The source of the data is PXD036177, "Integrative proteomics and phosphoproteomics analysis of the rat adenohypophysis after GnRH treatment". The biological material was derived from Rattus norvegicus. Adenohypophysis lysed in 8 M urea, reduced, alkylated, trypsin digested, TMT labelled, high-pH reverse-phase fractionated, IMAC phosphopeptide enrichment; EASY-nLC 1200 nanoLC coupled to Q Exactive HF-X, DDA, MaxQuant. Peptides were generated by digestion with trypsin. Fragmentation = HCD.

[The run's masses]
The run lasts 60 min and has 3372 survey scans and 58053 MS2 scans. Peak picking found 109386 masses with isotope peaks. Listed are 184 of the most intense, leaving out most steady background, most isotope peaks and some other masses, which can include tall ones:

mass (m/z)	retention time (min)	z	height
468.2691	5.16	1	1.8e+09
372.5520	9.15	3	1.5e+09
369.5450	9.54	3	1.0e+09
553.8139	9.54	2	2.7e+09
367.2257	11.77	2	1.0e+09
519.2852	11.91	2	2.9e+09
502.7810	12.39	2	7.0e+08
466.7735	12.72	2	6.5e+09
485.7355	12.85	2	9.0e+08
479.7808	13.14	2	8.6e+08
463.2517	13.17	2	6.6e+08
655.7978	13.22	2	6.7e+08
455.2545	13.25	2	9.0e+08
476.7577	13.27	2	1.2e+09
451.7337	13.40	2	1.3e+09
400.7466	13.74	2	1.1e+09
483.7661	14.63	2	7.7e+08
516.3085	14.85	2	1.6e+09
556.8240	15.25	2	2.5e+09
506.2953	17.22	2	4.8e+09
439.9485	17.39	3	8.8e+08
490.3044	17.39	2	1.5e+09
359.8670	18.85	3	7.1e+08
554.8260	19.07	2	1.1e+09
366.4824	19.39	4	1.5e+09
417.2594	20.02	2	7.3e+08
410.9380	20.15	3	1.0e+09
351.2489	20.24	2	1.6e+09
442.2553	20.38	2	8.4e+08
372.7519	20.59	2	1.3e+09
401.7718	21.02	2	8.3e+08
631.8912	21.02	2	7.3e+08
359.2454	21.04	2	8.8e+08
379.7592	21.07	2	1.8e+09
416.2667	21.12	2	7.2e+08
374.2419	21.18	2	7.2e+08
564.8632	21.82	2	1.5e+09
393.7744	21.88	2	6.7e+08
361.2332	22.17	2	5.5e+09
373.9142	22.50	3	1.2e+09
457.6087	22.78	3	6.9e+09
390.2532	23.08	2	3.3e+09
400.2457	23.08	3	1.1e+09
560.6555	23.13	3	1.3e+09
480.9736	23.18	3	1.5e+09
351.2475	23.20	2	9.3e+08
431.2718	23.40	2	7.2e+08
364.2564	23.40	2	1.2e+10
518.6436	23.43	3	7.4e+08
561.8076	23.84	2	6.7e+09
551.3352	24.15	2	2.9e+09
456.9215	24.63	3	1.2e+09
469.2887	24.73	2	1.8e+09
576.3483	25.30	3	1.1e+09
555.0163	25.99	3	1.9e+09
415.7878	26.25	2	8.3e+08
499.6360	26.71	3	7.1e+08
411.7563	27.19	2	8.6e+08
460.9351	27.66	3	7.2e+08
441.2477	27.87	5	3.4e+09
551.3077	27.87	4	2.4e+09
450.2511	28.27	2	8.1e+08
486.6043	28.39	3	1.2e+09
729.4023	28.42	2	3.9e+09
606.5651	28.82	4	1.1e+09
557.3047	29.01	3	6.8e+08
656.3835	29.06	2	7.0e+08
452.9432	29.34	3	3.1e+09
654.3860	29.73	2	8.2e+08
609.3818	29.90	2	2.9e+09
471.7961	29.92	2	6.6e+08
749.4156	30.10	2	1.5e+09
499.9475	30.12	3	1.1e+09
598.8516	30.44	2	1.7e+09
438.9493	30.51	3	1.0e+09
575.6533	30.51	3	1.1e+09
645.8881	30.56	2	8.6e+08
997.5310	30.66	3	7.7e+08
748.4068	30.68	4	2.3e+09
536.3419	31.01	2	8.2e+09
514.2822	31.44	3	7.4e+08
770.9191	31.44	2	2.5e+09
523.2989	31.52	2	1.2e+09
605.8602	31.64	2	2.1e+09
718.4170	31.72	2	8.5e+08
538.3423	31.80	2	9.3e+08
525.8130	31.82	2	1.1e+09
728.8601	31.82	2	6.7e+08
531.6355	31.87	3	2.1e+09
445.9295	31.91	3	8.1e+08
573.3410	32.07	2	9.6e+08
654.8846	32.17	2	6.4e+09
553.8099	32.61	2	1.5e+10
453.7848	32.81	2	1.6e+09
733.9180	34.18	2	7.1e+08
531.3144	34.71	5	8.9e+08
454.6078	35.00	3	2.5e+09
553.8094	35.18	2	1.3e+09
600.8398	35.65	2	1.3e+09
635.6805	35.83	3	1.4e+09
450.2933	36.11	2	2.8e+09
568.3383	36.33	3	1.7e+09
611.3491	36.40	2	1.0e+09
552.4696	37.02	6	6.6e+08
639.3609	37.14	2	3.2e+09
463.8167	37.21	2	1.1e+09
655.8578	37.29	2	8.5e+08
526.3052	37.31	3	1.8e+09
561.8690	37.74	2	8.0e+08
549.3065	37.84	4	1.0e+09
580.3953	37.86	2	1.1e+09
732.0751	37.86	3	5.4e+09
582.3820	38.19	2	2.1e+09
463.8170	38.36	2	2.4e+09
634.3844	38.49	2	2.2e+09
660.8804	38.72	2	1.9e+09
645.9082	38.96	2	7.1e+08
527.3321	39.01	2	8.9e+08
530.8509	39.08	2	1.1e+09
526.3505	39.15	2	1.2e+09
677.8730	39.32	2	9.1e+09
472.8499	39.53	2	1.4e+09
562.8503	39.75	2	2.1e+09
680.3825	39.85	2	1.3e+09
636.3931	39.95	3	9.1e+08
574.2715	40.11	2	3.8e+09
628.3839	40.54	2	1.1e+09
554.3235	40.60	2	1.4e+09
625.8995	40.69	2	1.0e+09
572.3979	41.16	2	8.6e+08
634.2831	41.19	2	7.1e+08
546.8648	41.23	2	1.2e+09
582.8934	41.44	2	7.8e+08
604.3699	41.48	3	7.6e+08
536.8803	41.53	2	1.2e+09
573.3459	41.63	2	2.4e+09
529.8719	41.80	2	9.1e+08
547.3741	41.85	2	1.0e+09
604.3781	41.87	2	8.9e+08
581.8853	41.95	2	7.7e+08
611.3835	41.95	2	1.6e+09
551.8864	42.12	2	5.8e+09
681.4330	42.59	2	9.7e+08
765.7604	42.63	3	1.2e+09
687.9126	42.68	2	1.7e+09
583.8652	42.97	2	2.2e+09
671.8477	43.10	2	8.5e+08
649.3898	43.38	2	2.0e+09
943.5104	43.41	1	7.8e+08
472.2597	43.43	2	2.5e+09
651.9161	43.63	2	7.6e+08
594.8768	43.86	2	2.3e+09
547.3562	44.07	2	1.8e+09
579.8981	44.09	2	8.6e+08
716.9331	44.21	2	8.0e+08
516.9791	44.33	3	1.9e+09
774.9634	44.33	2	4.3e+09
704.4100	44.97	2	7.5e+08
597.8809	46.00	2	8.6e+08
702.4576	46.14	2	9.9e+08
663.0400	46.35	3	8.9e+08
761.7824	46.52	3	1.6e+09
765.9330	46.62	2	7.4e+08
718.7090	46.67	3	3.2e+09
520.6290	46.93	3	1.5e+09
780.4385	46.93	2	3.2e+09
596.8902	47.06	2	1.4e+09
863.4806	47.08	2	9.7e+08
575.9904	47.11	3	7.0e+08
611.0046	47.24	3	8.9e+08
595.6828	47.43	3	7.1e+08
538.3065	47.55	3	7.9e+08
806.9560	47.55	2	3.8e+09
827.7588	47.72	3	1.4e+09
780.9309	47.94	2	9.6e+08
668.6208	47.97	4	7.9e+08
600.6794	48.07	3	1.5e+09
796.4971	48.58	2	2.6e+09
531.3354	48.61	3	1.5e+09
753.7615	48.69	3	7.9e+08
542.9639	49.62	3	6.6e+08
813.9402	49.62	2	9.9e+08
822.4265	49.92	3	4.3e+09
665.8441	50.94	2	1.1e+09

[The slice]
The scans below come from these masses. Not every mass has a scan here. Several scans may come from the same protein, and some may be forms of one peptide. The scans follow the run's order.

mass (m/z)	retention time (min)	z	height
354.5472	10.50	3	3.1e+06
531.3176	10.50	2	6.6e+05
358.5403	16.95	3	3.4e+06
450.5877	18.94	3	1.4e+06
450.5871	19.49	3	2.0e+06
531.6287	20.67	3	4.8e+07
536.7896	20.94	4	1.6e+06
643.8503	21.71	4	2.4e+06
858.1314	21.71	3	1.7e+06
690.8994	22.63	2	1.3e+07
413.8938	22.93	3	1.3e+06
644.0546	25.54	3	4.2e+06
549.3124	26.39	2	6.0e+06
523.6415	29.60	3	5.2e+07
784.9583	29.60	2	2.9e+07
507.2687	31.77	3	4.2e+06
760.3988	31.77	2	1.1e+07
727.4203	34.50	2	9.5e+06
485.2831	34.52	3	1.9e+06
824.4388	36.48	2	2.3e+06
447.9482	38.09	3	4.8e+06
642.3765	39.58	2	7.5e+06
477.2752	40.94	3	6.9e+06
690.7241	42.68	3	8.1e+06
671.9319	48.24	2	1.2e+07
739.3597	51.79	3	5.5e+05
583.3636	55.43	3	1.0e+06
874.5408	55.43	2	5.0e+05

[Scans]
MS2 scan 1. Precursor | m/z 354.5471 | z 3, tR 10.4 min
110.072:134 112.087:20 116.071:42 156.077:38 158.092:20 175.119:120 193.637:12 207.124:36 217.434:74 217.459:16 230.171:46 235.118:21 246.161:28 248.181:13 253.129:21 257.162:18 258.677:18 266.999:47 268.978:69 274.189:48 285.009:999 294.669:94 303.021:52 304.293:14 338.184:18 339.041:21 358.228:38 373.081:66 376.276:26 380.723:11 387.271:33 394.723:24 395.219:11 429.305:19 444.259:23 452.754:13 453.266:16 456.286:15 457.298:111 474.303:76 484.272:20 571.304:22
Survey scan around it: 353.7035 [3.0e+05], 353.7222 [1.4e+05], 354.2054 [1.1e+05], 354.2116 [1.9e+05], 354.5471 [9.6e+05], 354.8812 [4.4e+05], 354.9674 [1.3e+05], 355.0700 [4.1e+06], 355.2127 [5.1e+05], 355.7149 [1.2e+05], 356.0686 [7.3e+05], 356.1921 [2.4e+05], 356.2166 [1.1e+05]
Match: [TMT6plex]-RSDSLVR [0.98]
Protein: FHF complex subunit HOOK-interacting protein 1B (Fhip1b, Q66H54)
Fragment matches: 175.119: y1 | 294.669: b3++ | 474.303: y4 | 274.189: y2 | 230.171: whole tag | 387.271: y3 | 394.723: b5++ | 444.259: b6++ | 571.304: b3-NH3 | 158.092: y1-NH3 | 112.087: R-NH3 immonium | 338.184: b4++ | 257.162: y2-NH3 | 193.637: b1++

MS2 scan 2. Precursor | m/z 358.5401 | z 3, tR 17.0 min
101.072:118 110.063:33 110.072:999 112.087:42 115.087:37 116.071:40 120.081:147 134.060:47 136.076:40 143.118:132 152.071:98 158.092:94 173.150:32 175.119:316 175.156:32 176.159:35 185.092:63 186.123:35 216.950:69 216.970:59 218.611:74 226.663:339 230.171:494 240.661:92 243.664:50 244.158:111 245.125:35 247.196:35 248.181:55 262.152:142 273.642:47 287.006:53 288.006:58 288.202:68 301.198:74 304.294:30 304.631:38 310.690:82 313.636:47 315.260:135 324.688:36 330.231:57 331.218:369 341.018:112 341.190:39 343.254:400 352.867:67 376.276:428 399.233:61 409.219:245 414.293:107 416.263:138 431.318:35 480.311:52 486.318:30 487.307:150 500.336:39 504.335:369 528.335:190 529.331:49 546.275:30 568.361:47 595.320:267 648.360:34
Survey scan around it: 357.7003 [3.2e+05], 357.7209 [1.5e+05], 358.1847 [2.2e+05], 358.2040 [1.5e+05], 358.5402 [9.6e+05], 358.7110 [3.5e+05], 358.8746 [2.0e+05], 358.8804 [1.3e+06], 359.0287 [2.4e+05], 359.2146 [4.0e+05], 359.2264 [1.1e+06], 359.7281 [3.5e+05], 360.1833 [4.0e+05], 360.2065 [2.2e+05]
Match: [TMT6plex]-LANHFSR [0.99]
Protein: Capping protein regulator and myosin 1 linker 1 (Carmil1, A0A8I6A2B1)
Fragment matches: 110.072: H immonium | 230.171: whole tag | 343.254: b1 | 175.119: y1 | 409.219: y3 | 528.335: b3 | 120.081: F immonium | 262.152: y2 | 315.260: a1 | 414.293: b2 | 158.092: y1-NH3 | 352.867: parent-NH3+++ | 273.642: y4++ | 112.087: R-NH3 immonium | 500.336: a3 | 324.688: b4-NH3++ | 245.125: y2-NH3 | 648.360: b4-NH3 | 546.275: y4

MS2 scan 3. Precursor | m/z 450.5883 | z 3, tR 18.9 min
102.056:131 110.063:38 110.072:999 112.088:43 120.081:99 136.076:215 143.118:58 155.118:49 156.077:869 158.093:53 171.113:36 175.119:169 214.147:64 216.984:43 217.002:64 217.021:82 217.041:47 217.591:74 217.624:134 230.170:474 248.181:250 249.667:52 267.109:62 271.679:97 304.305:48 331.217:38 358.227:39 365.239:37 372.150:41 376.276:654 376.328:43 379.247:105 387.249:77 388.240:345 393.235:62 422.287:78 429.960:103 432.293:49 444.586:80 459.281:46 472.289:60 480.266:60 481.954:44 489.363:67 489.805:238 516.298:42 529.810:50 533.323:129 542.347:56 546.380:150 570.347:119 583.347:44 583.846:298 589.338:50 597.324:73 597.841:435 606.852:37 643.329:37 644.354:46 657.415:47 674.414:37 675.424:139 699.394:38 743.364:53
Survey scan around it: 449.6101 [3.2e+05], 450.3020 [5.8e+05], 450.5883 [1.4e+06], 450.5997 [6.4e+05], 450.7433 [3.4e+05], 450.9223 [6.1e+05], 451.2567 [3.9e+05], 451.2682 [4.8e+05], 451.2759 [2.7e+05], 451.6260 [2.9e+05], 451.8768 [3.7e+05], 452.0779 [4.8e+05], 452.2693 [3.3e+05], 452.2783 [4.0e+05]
Match: [TMT6plex]-YLK[TMT6plex]N[Deamidated]SEH [0.95]
Protein: ATPase inhibitor, mitochondrial (Atp5if1, Q03344)
Fragment matches: 110.072: H immonium | 156.077: y1 | 230.170: whole tag | 597.841: b6++ | 489.805: b4++ | 136.076: Y immonium | 102.056: E immonium | 533.323: b5++ | 444.586: parent-H2O+++ | 393.235: b1 | 267.109: y2-H2O | 589.338: b6-NH3++ | 432.293: b3++ | 372.150: y3 | 365.239: a1

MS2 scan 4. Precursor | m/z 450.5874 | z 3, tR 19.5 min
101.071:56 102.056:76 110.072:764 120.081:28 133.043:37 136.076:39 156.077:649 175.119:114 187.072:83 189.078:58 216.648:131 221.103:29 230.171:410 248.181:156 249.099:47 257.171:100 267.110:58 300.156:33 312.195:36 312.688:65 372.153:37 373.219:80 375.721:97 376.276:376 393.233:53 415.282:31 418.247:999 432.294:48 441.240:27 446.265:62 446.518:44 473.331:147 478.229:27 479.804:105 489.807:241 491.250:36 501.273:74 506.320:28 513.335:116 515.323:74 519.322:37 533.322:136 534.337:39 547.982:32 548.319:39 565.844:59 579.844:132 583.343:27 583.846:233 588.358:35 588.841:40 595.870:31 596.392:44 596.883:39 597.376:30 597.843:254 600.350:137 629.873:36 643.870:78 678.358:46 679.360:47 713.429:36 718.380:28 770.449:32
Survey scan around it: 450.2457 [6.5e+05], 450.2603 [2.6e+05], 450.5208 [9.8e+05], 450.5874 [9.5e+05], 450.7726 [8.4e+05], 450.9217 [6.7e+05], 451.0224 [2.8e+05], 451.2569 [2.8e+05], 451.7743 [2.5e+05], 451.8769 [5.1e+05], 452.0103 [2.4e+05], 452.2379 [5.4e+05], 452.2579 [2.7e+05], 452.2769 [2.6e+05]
The same precursor as scan 3. Shared peaks include scan 3's b1, b3++, b4++, b5++, b6++, y1 and y3.
Match: [TMT6plex]-YLK[TMT6plex]N[Deamidated]SEH [0.98]
Protein: ATPase inhibitor, mitochondrial (Atp5if1, Q03344)
Fragment matches: 110.072: H immonium | 156.077: y1 | 230.171: whole tag | 597.843: b6++ | 489.807: b4++ | 533.322: b5++ | 102.056: E immonium | 267.110: y2-H2O | 393.233: b1 | 432.294: b3++ | 588.841: b6-H2O++ | 136.076: Y immonium | 372.153: y3 | 506.320: b2

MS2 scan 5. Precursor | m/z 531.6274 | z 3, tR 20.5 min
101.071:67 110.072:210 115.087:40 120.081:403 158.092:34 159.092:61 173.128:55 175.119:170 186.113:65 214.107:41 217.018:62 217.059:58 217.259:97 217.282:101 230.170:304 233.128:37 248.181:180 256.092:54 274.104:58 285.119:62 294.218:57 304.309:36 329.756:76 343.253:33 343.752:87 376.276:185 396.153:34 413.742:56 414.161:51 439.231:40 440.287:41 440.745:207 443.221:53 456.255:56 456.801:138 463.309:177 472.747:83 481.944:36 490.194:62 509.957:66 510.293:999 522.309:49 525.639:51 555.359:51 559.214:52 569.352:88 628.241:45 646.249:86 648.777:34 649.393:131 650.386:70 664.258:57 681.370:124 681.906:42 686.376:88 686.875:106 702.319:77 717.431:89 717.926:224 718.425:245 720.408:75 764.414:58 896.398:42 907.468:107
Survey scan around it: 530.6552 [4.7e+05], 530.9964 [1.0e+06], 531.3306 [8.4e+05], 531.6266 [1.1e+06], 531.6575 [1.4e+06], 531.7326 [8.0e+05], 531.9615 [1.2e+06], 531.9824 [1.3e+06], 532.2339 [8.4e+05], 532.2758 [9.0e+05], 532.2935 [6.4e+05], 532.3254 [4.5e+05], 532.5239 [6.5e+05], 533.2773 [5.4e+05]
Match: [TMT6plex]-RAPQM[Oxidation]DWSK[TMT6plex] [0.60] or something else [0.40]
Protein: Na(+)/H(+) exchange regulatory cofactor NHE-RF1 (Nherf1, Q9JJ19), if the peptide is right
Fragment matches: 510.293: parent-CH4SO+++ | 230.170: whole tag | 376.276: y1 | 463.309: y2 | 649.393: y3 | 472.747: b6++ | 101.071: Q immonium | 159.092: W immonium | 764.414: y4 | 440.287: b2-NH3

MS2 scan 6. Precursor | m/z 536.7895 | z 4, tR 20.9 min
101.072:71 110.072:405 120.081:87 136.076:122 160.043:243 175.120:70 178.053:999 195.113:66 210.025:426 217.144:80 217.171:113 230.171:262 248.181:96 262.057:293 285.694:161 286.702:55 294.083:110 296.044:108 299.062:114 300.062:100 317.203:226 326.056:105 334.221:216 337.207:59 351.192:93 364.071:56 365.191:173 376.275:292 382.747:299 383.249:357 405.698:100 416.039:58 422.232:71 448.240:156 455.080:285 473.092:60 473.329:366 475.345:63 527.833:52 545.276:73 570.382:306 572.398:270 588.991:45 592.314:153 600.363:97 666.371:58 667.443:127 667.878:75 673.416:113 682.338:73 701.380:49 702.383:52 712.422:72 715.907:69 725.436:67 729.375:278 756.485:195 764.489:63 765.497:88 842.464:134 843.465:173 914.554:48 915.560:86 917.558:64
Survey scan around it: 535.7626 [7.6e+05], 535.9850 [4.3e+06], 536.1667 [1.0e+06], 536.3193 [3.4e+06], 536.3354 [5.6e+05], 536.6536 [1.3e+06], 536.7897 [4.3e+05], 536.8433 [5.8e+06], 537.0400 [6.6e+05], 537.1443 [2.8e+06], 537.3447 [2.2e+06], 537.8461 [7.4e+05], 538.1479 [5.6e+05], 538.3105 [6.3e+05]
Match: [TMT6plex]-EADHQPPGHC[Carbamidomethyl]TLPVK[TMT6plex] [0.90]
Protein: E3 ubiquitin-protein ligase TRIM32 (Trim32, Q66H79)
Fragment matches: 110.072: H immonium | 376.275: y1 | 572.398: y3 | 230.171: whole tag | 405.698: b5++ | 667.878: y10++ | 545.276: b3 | 682.338: b4 | 101.072: Q immonium | 475.345: y2 | 286.702: y3++

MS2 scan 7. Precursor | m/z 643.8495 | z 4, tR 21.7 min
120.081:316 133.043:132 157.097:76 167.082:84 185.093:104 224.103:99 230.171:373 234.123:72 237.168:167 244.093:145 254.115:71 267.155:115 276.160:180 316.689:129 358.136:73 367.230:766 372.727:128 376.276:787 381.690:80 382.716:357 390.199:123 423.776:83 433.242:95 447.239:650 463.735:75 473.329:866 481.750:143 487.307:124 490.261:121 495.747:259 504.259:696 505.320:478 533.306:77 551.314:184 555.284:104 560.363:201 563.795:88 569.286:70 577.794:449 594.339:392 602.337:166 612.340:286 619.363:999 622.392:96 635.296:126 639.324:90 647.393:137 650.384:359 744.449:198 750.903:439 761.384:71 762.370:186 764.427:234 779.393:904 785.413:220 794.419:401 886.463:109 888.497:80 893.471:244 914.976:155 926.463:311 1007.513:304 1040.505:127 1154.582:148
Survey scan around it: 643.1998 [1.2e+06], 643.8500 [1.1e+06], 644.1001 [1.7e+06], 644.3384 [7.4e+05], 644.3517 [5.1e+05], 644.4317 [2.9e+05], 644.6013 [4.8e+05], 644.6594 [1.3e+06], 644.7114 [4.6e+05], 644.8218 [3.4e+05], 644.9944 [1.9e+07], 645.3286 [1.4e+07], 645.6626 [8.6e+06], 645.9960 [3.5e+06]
Match: [TMT6plex]-TASK[TMT6plex]PEDTPDSPSGPSSPK[TMT6plex] [0.99]
Protein: Capping protein regulator and myosin 1 linker 1 (Carmil1, A0A8I6A2B1)
Fragment matches: 473.329: y2 | 376.276: y1 | 750.903: b10++ | 794.419: b11++ | 594.339: b7++ | 230.171: whole tag | 785.413: b11-H2O++ | 560.363: y3 | 744.449: y5 | 237.168: y2++ | 914.976: b14++ | 647.393: y4 | 372.727: y5++ | 886.463: b13++ | 423.776: b4++ | 888.497: y7

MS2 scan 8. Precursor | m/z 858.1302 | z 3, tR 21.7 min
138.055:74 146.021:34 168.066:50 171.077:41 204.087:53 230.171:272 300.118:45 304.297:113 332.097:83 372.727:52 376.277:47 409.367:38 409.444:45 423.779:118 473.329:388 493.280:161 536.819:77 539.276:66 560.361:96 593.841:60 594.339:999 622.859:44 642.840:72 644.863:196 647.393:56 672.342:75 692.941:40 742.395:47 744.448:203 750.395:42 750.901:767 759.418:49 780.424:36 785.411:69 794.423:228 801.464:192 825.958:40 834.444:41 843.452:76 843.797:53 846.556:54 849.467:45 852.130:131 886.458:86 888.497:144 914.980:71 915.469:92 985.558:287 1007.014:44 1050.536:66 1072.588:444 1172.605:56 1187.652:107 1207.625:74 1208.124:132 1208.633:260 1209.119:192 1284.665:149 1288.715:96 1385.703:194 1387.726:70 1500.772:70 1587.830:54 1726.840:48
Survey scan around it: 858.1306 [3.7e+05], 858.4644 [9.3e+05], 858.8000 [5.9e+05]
Same neutral mass as scan 7, in a different charge state and at about the same time. The peaks in common include that scan's b14++, y1, y2, y3, y4, y5, y5++ and y7.
Match: [TMT6plex]-TASK[TMT6plex]PEDTPDSPSGPSSPK[TMT6plex] [0.99]
Protein: Capping protein regulator and myosin 1 linker 1 (Carmil1, A0A8I6A2B1)
Fragment matches: 594.339: b7++ | 750.901: b10++ | 1072.588: y9 | 473.329: y2 | 985.558: y8 | 230.171: whole tag | 794.423: b11++ | 744.448: y5 | 644.863: b8++ | 1385.703: y12 | 801.464: y6 | 493.280: y8++ | 1284.665: y11 | 888.497: y7 | 852.130: parent-H2O+++ | 423.779: b4++ | 1288.715: b8 | 560.361: y3 | 886.458: b13++ | 536.819: b6++ | 642.840: y11++ | 914.980: b14++ | 785.411: b11-H2O++ | 1050.536: b17++ | 647.393: y4 | 1587.830: b11 | 846.556: b4 | 372.727: y5++ | 1726.840: y15 | 376.277: y1 | 742.395: b10-NH3++ | 300.118: int PDS | 1007.014: b16++

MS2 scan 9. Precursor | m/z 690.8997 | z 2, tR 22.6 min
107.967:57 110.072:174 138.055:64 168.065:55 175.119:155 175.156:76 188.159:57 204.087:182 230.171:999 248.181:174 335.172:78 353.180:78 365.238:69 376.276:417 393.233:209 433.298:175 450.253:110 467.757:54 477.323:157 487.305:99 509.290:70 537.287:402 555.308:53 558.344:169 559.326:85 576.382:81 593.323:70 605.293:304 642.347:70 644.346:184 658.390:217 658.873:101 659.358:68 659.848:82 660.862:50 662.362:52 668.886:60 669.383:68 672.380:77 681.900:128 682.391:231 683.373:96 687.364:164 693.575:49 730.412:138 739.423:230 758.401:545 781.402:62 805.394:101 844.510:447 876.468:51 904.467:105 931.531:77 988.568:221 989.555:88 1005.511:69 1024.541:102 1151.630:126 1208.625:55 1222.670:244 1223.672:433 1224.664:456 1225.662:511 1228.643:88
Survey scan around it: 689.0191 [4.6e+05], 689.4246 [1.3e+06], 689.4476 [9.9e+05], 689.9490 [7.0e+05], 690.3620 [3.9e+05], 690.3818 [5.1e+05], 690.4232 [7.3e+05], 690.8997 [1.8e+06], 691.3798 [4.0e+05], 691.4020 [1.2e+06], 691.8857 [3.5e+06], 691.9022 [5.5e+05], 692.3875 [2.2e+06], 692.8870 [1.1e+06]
Match: [TMT6plex]-YGSPGNVTK[TMT6plex] [0.99]
Protein: Importin 8 (Ipo8, A0A0G2K6J6)
Fragment matches: 230.171: whole tag | 844.510: y6 | 376.276: y1 | 537.287: b3 | 682.391: parent-NH3++ | 988.568: y8 | 393.233: b1 | 477.323: y2 | 681.900: parent-H2O++ | 450.253: b2 | 904.467: b7 | 805.394: b6 | 576.382: y3 | 931.531: y7 | 509.290: a3 | 365.238: a1 | 1005.511: b8

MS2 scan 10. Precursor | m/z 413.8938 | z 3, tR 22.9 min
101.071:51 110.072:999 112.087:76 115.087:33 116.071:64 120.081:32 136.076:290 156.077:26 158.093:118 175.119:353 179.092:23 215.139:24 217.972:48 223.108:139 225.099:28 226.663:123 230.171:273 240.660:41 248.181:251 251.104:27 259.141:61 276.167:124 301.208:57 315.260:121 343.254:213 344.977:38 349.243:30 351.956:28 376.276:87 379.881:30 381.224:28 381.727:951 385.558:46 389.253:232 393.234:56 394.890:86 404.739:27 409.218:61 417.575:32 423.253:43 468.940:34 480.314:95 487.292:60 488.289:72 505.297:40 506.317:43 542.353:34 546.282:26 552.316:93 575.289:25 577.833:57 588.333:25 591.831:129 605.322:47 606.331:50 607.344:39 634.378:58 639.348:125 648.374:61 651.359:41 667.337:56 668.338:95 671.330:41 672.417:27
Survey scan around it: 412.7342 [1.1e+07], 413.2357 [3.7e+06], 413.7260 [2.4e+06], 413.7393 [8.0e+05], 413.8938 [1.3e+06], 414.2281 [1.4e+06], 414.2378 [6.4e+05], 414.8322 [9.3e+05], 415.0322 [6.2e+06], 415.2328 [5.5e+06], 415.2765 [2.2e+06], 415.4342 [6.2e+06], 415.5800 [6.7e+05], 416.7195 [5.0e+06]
Match: [TMT6plex]-YLTSHSFR [0.95]
Protein: NEDD4 binding protein 2 (N4bp2, A0A8I6A4H4)
Fragment matches: 110.072: H immonium | 175.119: y1 | 136.076: Y immonium | 230.171: whole tag | 158.093: y1-NH3 | 112.087: R-NH3 immonium | 409.218: y3 | 393.234: b1 | 506.317: b2 | 120.081: F immonium | 546.282: y4

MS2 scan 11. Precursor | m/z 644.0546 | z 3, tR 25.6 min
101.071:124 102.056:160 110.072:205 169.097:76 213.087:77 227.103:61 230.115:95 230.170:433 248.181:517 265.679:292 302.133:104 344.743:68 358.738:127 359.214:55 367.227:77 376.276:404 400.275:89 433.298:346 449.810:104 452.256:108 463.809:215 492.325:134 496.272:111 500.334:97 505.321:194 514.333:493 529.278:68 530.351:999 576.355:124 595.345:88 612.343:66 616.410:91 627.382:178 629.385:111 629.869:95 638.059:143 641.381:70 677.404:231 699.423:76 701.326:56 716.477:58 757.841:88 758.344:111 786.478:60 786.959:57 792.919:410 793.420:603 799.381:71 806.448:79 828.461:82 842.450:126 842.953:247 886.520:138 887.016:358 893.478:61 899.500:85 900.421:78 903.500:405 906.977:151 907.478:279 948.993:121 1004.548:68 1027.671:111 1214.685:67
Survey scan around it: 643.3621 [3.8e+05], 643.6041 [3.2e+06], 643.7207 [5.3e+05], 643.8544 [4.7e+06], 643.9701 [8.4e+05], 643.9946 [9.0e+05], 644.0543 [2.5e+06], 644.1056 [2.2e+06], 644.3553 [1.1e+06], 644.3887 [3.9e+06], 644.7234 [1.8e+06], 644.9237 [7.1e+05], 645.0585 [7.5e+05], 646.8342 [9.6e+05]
Match: [TMT6plex]-Q[Deamidated]K[TMT6plex]PITPETAEK[TMT6plex] [0.99]
Protein: Cell division control protein 42 homolog (Cdc42, Q8CFN2)
Fragment matches: 514.333: b5++ | 230.170: whole tag | 903.500: y6 | 376.276: y1 | 677.404: y4 | 463.809: b4++ | 505.321: y2 | 627.382: b7++ | 102.056: E immonium | 638.059: parent-H2O+++ | 358.738: b2++ | 576.355: y3 | 1027.671: b5 | 452.256: y6++ | 302.133: int ETA | 806.448: y5 | 1004.548: y7 | 1214.685: y9 | 786.478: y10++ | 716.477: b2 | 359.214: b1

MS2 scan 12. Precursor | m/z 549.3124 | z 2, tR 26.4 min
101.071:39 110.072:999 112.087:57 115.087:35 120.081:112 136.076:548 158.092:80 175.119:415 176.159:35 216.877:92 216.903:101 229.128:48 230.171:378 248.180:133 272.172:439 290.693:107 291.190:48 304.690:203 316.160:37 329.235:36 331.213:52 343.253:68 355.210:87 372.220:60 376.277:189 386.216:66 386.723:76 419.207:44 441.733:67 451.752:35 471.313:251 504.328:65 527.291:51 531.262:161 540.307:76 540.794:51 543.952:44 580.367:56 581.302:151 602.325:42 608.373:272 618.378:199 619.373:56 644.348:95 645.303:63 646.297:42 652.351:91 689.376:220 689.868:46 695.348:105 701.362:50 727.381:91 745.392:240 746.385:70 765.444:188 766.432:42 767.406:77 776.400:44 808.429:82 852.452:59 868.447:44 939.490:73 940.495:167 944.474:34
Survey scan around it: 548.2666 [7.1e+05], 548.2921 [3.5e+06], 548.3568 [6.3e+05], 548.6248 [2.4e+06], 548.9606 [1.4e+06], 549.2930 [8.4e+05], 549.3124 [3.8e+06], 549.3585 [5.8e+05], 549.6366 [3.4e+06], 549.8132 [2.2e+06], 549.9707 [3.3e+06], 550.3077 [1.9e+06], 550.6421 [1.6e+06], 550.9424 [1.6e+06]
Match: [TMT6plex]-TFSSLSAR [0.98]
Protein: Cilia- and flagella-associated protein 300 (Cfap300, Q68FQ4)
Fragment matches: 175.119: y1 | 230.171: whole tag | 765.444: b5 | 120.081: F immonium | 652.351: b4 | 158.092: y1-NH3 | 767.406: y7 | 540.307: parent-H2O++ | 852.452: b6 | 112.087: R-NH3 immonium | 331.213: b1 | 540.794: parent-NH3++ | 229.128: y2-NH3 | 602.325: y6-H2O | 316.160: y3-NH3

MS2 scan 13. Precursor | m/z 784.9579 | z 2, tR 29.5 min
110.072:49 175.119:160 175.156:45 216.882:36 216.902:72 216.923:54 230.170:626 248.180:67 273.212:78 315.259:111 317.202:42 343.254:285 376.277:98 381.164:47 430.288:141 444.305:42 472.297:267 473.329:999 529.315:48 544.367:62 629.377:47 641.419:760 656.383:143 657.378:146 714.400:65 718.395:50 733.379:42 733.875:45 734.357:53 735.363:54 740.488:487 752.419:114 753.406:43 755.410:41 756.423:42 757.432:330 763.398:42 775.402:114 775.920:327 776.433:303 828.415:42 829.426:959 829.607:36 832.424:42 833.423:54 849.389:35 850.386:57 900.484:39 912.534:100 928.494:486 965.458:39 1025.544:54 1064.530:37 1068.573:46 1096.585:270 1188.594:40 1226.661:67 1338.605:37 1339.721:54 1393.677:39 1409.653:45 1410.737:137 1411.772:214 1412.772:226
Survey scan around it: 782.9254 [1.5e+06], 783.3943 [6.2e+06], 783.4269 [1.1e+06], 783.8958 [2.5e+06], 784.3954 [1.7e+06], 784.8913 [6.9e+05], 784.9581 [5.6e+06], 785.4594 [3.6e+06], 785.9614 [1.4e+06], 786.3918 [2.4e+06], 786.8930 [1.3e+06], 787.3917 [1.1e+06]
Match: [TMT6plex]-LEGQGDVPAPK[TMT6plex] [0.99]
Protein: Protein SGT1 homolog (Sugt1, B0BN85)
Fragment matches: 473.329: y2 | 829.426: b6 | 641.419: y4 | 230.170: whole tag | 740.488: y5 | 928.494: b7 | 343.254: b1 | 1096.585: b9 | 472.297: b2 | 657.378: b4 | 315.259: a1 | 912.534: y7 | 376.277: y1 | 1226.661: y10 | 714.400: b5 | 544.367: y3 | 1025.544: b8 | 529.315: b3 | 444.305: a2

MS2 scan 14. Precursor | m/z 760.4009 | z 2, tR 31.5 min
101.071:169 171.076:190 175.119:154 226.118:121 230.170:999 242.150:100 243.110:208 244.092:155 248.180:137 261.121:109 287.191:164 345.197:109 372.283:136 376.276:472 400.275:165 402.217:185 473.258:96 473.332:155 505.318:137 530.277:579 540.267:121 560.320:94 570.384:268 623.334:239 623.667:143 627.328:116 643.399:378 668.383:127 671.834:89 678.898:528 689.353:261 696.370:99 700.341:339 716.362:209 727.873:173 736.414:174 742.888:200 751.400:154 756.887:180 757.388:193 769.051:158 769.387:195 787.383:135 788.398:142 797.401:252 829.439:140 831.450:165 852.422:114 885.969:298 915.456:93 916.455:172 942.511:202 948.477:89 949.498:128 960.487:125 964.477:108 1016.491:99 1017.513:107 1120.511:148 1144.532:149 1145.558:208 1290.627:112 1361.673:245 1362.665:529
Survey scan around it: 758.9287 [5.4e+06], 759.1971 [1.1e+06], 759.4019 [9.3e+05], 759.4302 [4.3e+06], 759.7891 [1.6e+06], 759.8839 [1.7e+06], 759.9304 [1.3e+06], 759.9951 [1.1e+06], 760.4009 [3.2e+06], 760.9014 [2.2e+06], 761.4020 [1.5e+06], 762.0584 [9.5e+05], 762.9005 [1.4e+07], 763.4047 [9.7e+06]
Match: [TMT6plex]-GIC[Carbamidomethyl]EYYEK[TMT6plex] [0.99]
Protein: Protein SGT1 homolog (Sugt1, B0BN85)
Fragment matches: 230.170: whole tag | 376.276: y1 | 689.353: b4 | 400.275: b2 | 831.450: y4 | 287.191: b1 | 751.400: parent-H2O++ | 1144.532: b7 | 1120.511: y6 | 505.318: y2 | 372.283: a2 | 668.383: y3 | 960.487: y5 | 852.422: b5

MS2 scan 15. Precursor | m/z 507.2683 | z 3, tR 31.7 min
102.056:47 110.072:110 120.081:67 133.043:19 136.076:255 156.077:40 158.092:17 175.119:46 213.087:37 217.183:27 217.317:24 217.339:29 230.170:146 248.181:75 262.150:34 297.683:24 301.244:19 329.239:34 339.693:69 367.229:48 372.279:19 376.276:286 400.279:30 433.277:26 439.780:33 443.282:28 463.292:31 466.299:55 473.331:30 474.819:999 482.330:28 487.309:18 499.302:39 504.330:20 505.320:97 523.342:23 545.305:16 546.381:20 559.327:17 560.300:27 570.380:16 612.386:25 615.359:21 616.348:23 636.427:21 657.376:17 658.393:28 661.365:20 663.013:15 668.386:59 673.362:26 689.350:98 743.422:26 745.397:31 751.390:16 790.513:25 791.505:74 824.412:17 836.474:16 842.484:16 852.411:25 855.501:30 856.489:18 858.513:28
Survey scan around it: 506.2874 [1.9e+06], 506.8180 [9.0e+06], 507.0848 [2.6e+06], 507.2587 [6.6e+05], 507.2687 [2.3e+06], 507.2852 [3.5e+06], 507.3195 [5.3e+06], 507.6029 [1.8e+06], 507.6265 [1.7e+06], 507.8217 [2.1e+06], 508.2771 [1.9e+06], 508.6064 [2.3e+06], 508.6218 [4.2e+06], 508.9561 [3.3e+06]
Same neutral mass as scan 14, in a different charge state and at about the same time. Recurring here: that scan's b2, b4, b5, y1, y2 and y3.
Match: [TMT6plex]-GIC[Carbamidomethyl]EYYEK[TMT6plex] [0.99]
Protein: Protein SGT1 homolog (Sugt1, B0BN85)
Fragment matches: 376.276: y1 | 136.076: Y immonium | 230.170: whole tag | 689.350: b4 | 505.320: y2 | 668.386: y3 | 102.056: E immonium | 400.279: b2 | 560.300: b3 | 852.411: b5 | 133.043: C(cam) immonium | 372.279: a2 | 487.309: y2-H2O

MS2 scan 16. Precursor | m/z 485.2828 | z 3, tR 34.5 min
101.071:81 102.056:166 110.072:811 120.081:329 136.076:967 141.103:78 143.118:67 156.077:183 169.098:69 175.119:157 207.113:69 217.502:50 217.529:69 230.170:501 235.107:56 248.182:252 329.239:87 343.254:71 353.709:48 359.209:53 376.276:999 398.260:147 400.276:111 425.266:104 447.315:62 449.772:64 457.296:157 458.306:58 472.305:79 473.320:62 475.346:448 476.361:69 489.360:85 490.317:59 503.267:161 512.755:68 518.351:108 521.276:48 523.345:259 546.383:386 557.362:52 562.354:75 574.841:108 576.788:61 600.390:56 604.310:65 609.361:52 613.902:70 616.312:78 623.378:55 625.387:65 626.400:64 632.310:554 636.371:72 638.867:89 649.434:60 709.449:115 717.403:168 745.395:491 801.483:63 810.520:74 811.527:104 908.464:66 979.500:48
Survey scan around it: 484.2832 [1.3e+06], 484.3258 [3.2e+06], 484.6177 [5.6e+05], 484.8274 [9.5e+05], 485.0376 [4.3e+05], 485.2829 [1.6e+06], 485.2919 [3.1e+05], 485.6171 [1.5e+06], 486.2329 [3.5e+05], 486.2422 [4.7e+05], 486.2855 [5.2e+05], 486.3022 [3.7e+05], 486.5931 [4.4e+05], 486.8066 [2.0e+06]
Match: [TMT6plex]-GTDELYAVK[TMT6plex] [0.99]
Protein: Protein kinase C beta type (Prkcb, P68403)
Fragment matches: 376.276: y1 | 136.076: Y immonium | 632.310: b4 | 230.170: whole tag | 745.395: b5 | 475.346: y2 | 546.383: y3 | 717.403: a5 | 102.056: E immonium | 503.267: b3 | 709.449: y4 | 207.113: int YA-CO | 908.464: b6 | 235.107: int YA | 979.500: b7

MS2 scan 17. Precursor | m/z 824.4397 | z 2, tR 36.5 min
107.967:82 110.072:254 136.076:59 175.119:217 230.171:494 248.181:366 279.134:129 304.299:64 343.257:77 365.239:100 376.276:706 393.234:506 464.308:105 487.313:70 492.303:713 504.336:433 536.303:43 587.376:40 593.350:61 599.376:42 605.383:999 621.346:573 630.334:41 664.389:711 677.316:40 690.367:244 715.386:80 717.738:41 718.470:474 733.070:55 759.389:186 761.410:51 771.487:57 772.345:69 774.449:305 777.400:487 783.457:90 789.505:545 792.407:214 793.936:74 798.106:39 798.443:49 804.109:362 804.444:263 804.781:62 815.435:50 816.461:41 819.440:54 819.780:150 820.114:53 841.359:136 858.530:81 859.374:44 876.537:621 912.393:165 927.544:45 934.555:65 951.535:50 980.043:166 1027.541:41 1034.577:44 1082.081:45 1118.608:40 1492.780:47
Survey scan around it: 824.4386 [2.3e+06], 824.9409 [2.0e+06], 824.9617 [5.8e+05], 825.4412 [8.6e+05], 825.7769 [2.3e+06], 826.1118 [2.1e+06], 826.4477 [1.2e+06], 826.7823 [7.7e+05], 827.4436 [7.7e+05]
Match: [TMT6plex]-YVEC[Trioxidation]SALTQK[TMT6plex] [0.90]
Protein: Cell division control protein 42 homolog (Cdc42, Q8CFN2) (or a close relative)
Fragment matches: 605.383: y3 | 492.303: b2 | 376.276: y1 | 876.537: y6 | 621.346: b3 | 789.505: y5 | 393.234: b1 | 230.171: whole tag | 718.470: y4 | 504.336: y2 | 912.393: b6-H2O | 841.359: b5-H2O | 464.308: a2 | 365.239: a1 | 858.530: y6-H2O | 487.313: y2-NH3 | 772.345: b4 | 593.350: a3 | 136.076: Y immonium | 771.487: y5-H2O | 815.435: parent-H2O++ | 859.374: b5 | 1027.541: y7 | 587.376: y3-H2O

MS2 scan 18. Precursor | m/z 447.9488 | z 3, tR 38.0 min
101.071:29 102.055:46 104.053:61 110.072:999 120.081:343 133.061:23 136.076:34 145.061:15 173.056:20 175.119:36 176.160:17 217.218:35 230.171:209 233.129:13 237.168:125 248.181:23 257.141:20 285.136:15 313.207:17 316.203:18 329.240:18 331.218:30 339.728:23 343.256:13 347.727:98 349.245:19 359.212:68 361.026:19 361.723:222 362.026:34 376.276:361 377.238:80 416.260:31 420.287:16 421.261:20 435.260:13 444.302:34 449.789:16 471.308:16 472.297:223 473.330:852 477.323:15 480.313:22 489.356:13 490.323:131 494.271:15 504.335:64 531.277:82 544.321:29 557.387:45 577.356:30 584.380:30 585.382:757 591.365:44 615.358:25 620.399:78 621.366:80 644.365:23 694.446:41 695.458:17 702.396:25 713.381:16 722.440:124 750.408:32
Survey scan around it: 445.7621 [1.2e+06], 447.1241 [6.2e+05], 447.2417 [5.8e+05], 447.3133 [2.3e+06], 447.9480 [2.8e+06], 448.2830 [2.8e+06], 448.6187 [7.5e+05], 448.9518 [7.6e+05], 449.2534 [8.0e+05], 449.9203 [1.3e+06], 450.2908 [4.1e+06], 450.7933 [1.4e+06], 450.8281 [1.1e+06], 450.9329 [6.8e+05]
Match: [TMT6plex]-EILHFPK[TMT6plex] [0.99]
Protein: E3 ubiquitin-protein ligase TRIM32 (Trim32, Q66H79)
Fragment matches: 110.072: H immonium | 473.330: y2 | 585.382: b3 | 376.276: y1 | 120.081: F immonium | 472.297: b2 | 361.723: b4++ | 230.171: whole tag | 237.168: y2++ | 722.440: b4 | 620.399: y3 | 359.212: b1 | 102.055: E immonium | 557.387: a3 | 694.446: a4 | 444.302: a2 | 331.218: a1 | 257.141: int HF-CO | 285.136: int HF | 435.260: b5++

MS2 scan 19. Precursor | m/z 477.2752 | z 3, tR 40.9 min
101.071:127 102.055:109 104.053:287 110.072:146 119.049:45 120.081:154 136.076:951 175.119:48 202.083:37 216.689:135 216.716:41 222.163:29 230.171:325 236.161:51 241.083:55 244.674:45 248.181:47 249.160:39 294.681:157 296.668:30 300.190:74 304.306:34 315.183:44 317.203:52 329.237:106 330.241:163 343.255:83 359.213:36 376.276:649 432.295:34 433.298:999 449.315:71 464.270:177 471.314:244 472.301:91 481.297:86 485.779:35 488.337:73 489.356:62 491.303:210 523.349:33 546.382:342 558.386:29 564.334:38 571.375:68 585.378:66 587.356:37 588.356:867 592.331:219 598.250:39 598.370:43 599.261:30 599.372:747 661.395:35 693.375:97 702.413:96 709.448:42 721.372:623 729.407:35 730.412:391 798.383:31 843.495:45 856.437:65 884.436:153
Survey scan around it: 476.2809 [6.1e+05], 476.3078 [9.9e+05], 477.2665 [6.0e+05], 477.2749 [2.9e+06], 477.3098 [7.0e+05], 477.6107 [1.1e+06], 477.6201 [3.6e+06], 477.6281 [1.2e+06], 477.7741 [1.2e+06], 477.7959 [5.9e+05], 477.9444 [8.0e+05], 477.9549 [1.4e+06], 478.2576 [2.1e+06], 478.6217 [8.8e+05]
Match: [TMT6plex]-SFQEYLGK[TMT6plex] [0.99]
Protein: Guanine nucleotide-binding protein-like 1 (Gnl1, Q6MG06)
Fragment matches: 433.298: y2 | 136.076: Y immonium | 376.276: y1 | 721.372: b4 | 546.382: y3 | 230.171: whole tag | 592.331: b3 | 464.270: b2 | 120.081: F immonium | 884.436: b5 | 101.071: Q immonium | 102.055: E immonium | 693.375: a4 | 856.437: a5 | 317.203: b1 | 709.448: y4 | 564.334: a3
Probably co-isolated: [TMT6plex]-IQQMLPDK[TMT6plex]/3 at m/z 477.62, with 471.314: b2 | 491.303: y2 | 588.356: y3 | 599.372: b3 | 730.412: b4 | 843.495: b5

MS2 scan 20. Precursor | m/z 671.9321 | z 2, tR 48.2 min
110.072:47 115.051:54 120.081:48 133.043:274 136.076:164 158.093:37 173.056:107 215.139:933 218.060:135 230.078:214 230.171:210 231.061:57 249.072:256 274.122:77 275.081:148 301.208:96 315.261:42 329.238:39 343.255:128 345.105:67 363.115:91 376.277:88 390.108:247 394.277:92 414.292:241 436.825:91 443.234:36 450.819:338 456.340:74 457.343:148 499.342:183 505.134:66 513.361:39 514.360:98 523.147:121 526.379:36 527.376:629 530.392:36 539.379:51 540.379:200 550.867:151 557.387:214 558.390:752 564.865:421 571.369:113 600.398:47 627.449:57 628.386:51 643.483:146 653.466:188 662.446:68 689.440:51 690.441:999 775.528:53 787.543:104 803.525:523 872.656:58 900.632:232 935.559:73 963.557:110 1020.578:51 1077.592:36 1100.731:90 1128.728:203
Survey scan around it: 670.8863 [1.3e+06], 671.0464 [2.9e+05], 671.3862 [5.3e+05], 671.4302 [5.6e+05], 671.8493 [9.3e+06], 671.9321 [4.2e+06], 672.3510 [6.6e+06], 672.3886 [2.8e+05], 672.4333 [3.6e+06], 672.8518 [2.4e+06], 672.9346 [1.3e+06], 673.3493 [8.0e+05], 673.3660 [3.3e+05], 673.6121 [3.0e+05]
Match: [TMT6plex]-K[TMT6plex]LSLPMPV [0.80] or [TMT6plex]-LK[TMT6plex]SLPMPV [0.10] or something else [0.10]
These differ by one swap of neighbours.
Protein: ER lumen protein-retaining receptor (Kdelr3, A0ABZ3NNL0), if the peptide is right
Fragment matches (top candidate): 215.139: y2 | 564.865: b6++ | 450.819: b4++ | 900.632: b4 | 230.171: whole tag | 1128.728: b6 | 499.342: b5++ | 787.543: b3 | 1100.731: a6 | 443.234: y4

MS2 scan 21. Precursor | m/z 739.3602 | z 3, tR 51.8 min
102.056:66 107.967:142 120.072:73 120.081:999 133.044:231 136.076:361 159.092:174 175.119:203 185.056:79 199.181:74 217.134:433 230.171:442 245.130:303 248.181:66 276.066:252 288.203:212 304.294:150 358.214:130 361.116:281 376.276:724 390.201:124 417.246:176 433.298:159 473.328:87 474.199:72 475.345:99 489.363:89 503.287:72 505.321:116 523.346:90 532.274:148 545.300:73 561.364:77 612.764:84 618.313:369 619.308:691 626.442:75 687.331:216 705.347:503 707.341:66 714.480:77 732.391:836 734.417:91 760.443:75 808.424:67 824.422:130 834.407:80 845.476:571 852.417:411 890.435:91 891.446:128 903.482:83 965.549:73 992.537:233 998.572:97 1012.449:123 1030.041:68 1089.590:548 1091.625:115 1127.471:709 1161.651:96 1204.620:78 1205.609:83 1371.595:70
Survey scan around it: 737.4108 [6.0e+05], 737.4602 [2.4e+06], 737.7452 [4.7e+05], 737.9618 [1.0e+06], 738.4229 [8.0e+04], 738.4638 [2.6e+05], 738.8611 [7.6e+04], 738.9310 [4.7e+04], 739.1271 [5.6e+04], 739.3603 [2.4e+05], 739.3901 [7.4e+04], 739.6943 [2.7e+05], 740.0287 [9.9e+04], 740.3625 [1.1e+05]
Match: [TMT6plex]-C[Carbamidomethyl]LDSFC[Carbamidomethyl]DPFLISDELR [0.99]
Protein: Cilia- and flagella-associated protein 300 (Cfap300, Q68FQ4)
Fragment matches: 120.081: F immonium | 732.391: y6 | 1127.471: b7 | 619.308: y5 | 845.476: y7 | 1089.590: y9 | 705.347: b4 | 230.171: whole tag | 217.134: int PF-CO | 852.417: b5 | 618.313: b3 | 245.130: int PF | 276.066: int C[Carbamidomethyl]D | 992.537: y8 | 133.044: C(cam) immonium | 687.331: b4-H2O | 288.203: y2 | 175.119: y1 | 417.246: y3 | 532.274: y4 | 824.422: a5 | 358.214: int PFL | 390.201: b1 | 1012.449: b6 | 834.407: b5-H2O | 1204.620: y10 | 545.300: y9++ | 503.287: b2 | 1371.595: b9 | 102.056: E immonium

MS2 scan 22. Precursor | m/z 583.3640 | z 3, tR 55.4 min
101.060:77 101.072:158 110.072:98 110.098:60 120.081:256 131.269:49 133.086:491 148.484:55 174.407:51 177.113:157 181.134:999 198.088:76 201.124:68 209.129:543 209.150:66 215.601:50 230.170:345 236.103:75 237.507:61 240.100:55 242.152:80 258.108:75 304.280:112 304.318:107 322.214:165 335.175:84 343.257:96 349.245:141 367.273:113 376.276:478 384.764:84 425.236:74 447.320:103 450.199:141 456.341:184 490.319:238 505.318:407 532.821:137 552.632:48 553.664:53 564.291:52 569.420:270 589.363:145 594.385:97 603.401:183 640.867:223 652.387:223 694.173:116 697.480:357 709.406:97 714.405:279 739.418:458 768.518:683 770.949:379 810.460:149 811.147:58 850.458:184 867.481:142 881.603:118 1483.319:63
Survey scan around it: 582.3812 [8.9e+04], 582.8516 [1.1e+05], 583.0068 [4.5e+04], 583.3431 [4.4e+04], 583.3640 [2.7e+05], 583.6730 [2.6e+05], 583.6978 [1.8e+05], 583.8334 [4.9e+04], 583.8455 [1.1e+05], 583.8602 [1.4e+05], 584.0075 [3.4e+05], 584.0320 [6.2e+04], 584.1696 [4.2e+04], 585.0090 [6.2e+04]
Match: [TMT6plex]-LLLQAIQSFEK[TMT6plex] [0.99]
Protein: Inhibitor of nuclear factor kappa-B kinase subunit beta (Ikbkb, Q9QY78)
Fragment matches: 768.518: b5 | 376.276: y1 | 739.418: y4 | 505.318: y2 | 697.480: b4 | 230.170: whole tag | 569.420: b3 | 120.081: F immonium | 652.387: y3 | 850.458: y5-NH3 | 456.341: b2 | 101.072: Q immonium | 867.481: y5 | 881.603: b6 | 343.257: b1 | 425.236: y5-H2O++

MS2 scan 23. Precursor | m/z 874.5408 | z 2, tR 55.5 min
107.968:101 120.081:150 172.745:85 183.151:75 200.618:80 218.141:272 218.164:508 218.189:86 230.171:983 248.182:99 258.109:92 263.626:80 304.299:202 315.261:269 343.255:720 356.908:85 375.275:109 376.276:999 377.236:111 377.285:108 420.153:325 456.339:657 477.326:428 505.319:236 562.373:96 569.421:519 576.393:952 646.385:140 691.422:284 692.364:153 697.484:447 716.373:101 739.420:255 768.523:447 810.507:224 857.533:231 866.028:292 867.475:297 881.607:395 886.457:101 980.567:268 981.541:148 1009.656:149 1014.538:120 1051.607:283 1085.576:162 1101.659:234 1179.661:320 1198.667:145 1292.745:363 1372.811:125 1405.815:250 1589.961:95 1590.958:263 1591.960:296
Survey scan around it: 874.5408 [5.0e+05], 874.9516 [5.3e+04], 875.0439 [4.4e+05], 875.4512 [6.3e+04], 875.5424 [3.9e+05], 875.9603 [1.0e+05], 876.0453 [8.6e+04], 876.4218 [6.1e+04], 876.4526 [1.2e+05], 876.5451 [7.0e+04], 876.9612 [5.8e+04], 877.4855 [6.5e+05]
The same neutral mass as scan 22, at another charge and at about the same time. Shared peaks include scan 22's b3, b4, b5, b6, y1, y2, y4 and y5.
Match: [TMT6plex]-LLLQAIQSFEK[TMT6plex] [0.99]
Protein: Inhibitor of nuclear factor kappa-B kinase subunit beta (Ikbkb, Q9QY78)
Fragment matches: 376.276: y1 | 230.171: whole tag | 343.255: b1 | 456.339: b2 | 569.421: b3 | 768.523: b5 | 697.484: b4 | 881.607: b6 | 1292.745: y9 | 1179.661: y8 | 867.475: y5 | 866.028: parent-NH3++ | 1051.607: y7 | 315.261: a1 | 980.567: y6 | 739.420: y4 | 1405.815: y10 | 505.319: y2 | 120.081: F immonium | 1009.656: b7 | 1372.811: b10

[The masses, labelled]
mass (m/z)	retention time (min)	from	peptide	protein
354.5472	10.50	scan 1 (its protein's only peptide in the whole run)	[TMT6plex]-RSDSLVR	Fhip1b (rests on one peptide)
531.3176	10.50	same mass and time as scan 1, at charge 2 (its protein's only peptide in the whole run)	[TMT6plex]-RSDSLVR	Fhip1b (rests on one peptide)
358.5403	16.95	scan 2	[TMT6plex]-LANHFSR	Carmil1
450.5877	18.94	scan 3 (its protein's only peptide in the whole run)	[TMT6plex]-YLK[TMT6plex]N[Deamidated]SEH	Atp5if1 (rests on one peptide)
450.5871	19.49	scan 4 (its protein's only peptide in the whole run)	[TMT6plex]-YLK[TMT6plex]N[Deamidated]SEH	Atp5if1 (rests on one peptide)
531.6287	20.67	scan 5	[TMT6plex]-RAPQM[Oxidation]DWSK[TMT6plex] (uncertain)	Nherf1, if the peptide is right
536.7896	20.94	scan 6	[TMT6plex]-EADHQPPGHC[Carbamidomethyl]TLPVK[TMT6plex]	Trim32
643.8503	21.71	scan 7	[TMT6plex]-TASK[TMT6plex]PEDTPDSPSGPSSPK[TMT6plex]	Carmil1
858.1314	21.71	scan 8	[TMT6plex]-TASK[TMT6plex]PEDTPDSPSGPSSPK[TMT6plex]	Carmil1
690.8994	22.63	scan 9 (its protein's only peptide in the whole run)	[TMT6plex]-YGSPGNVTK[TMT6plex]	Ipo8 (rests on one peptide)
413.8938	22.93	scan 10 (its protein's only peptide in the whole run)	[TMT6plex]-YLTSHSFR	N4bp2 (rests on one peptide)
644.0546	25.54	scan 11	[TMT6plex]-Q[Deamidated]K[TMT6plex]PITPETAEK[TMT6plex]	Cdc42
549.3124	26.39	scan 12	[TMT6plex]-TFSSLSAR	Cfap300
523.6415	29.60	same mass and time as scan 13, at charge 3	[TMT6plex]-LEGQGDVPAPK[TMT6plex]	Sugt1
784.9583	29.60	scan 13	[TMT6plex]-LEGQGDVPAPK[TMT6plex]	Sugt1
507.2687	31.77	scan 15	[TMT6plex]-GIC[Carbamidomethyl]EYYEK[TMT6plex]	Sugt1
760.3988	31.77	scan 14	[TMT6plex]-GIC[Carbamidomethyl]EYYEK[TMT6plex]	Sugt1
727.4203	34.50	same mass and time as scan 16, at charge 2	[TMT6plex]-GTDELYAVK[TMT6plex]	Prkcb
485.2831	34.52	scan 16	[TMT6plex]-GTDELYAVK[TMT6plex]	Prkcb
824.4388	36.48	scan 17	[TMT6plex]-YVEC[Trioxidation]SALTQK[TMT6plex]	Cdc42 (or a close relative)
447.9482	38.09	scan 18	[TMT6plex]-EILHFPK[TMT6plex]	Trim32
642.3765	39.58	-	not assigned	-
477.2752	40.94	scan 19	[TMT6plex]-SFQEYLGK[TMT6plex]	Gnl1
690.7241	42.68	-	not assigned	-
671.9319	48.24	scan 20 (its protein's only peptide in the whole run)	[TMT6plex]-K[TMT6plex]LSLPMPV (uncertain)	Kdelr3, if the peptide is right (rests on one peptide)
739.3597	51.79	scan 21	[TMT6plex]-C[Carbamidomethyl]LDSFC[Carbamidomethyl]DPFLISDELR	Cfap300
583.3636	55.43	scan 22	[TMT6plex]-LLLQAIQSFEK[TMT6plex]	Ikbkb
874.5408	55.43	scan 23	[TMT6plex]-LLLQAIQSFEK[TMT6plex]	Ikbkb

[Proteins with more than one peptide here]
- Scans 2, 7 and 8: 2 peptides of Capping protein regulator and myosin 1 linker 1 (Carmil1, A0A8I6A2B1). These scans cover residues 864-870 and 1281-1299 of its 1423 residues.
- Scans 6 and 18: 2 peptides of E3 ubiquitin-protein ligase TRIM32 (Trim32, Q66H79). These scans cover residues 126-140 and 600-606 of its 655 residues.
- Scans 11 and 17: 2 peptides of Cell division control protein 42 homolog (Cdc42, Q8CFN2). These scans cover residues 134-144 and 154-163 of its 191 residues. 1 of the peptides could also come from a close relative.
- Scans 12 and 21: 2 peptides of Cilia- and flagella-associated protein 300 (Cfap300, Q68FQ4). These scans cover residues 21-28 and 129-144 of its 267 residues.
- Scans 13, 14 and 15: 2 peptides of Protein SGT1 homolog (Sugt1, B0BN85). These scans cover residues 86-93 and 228-238 of its 336 residues.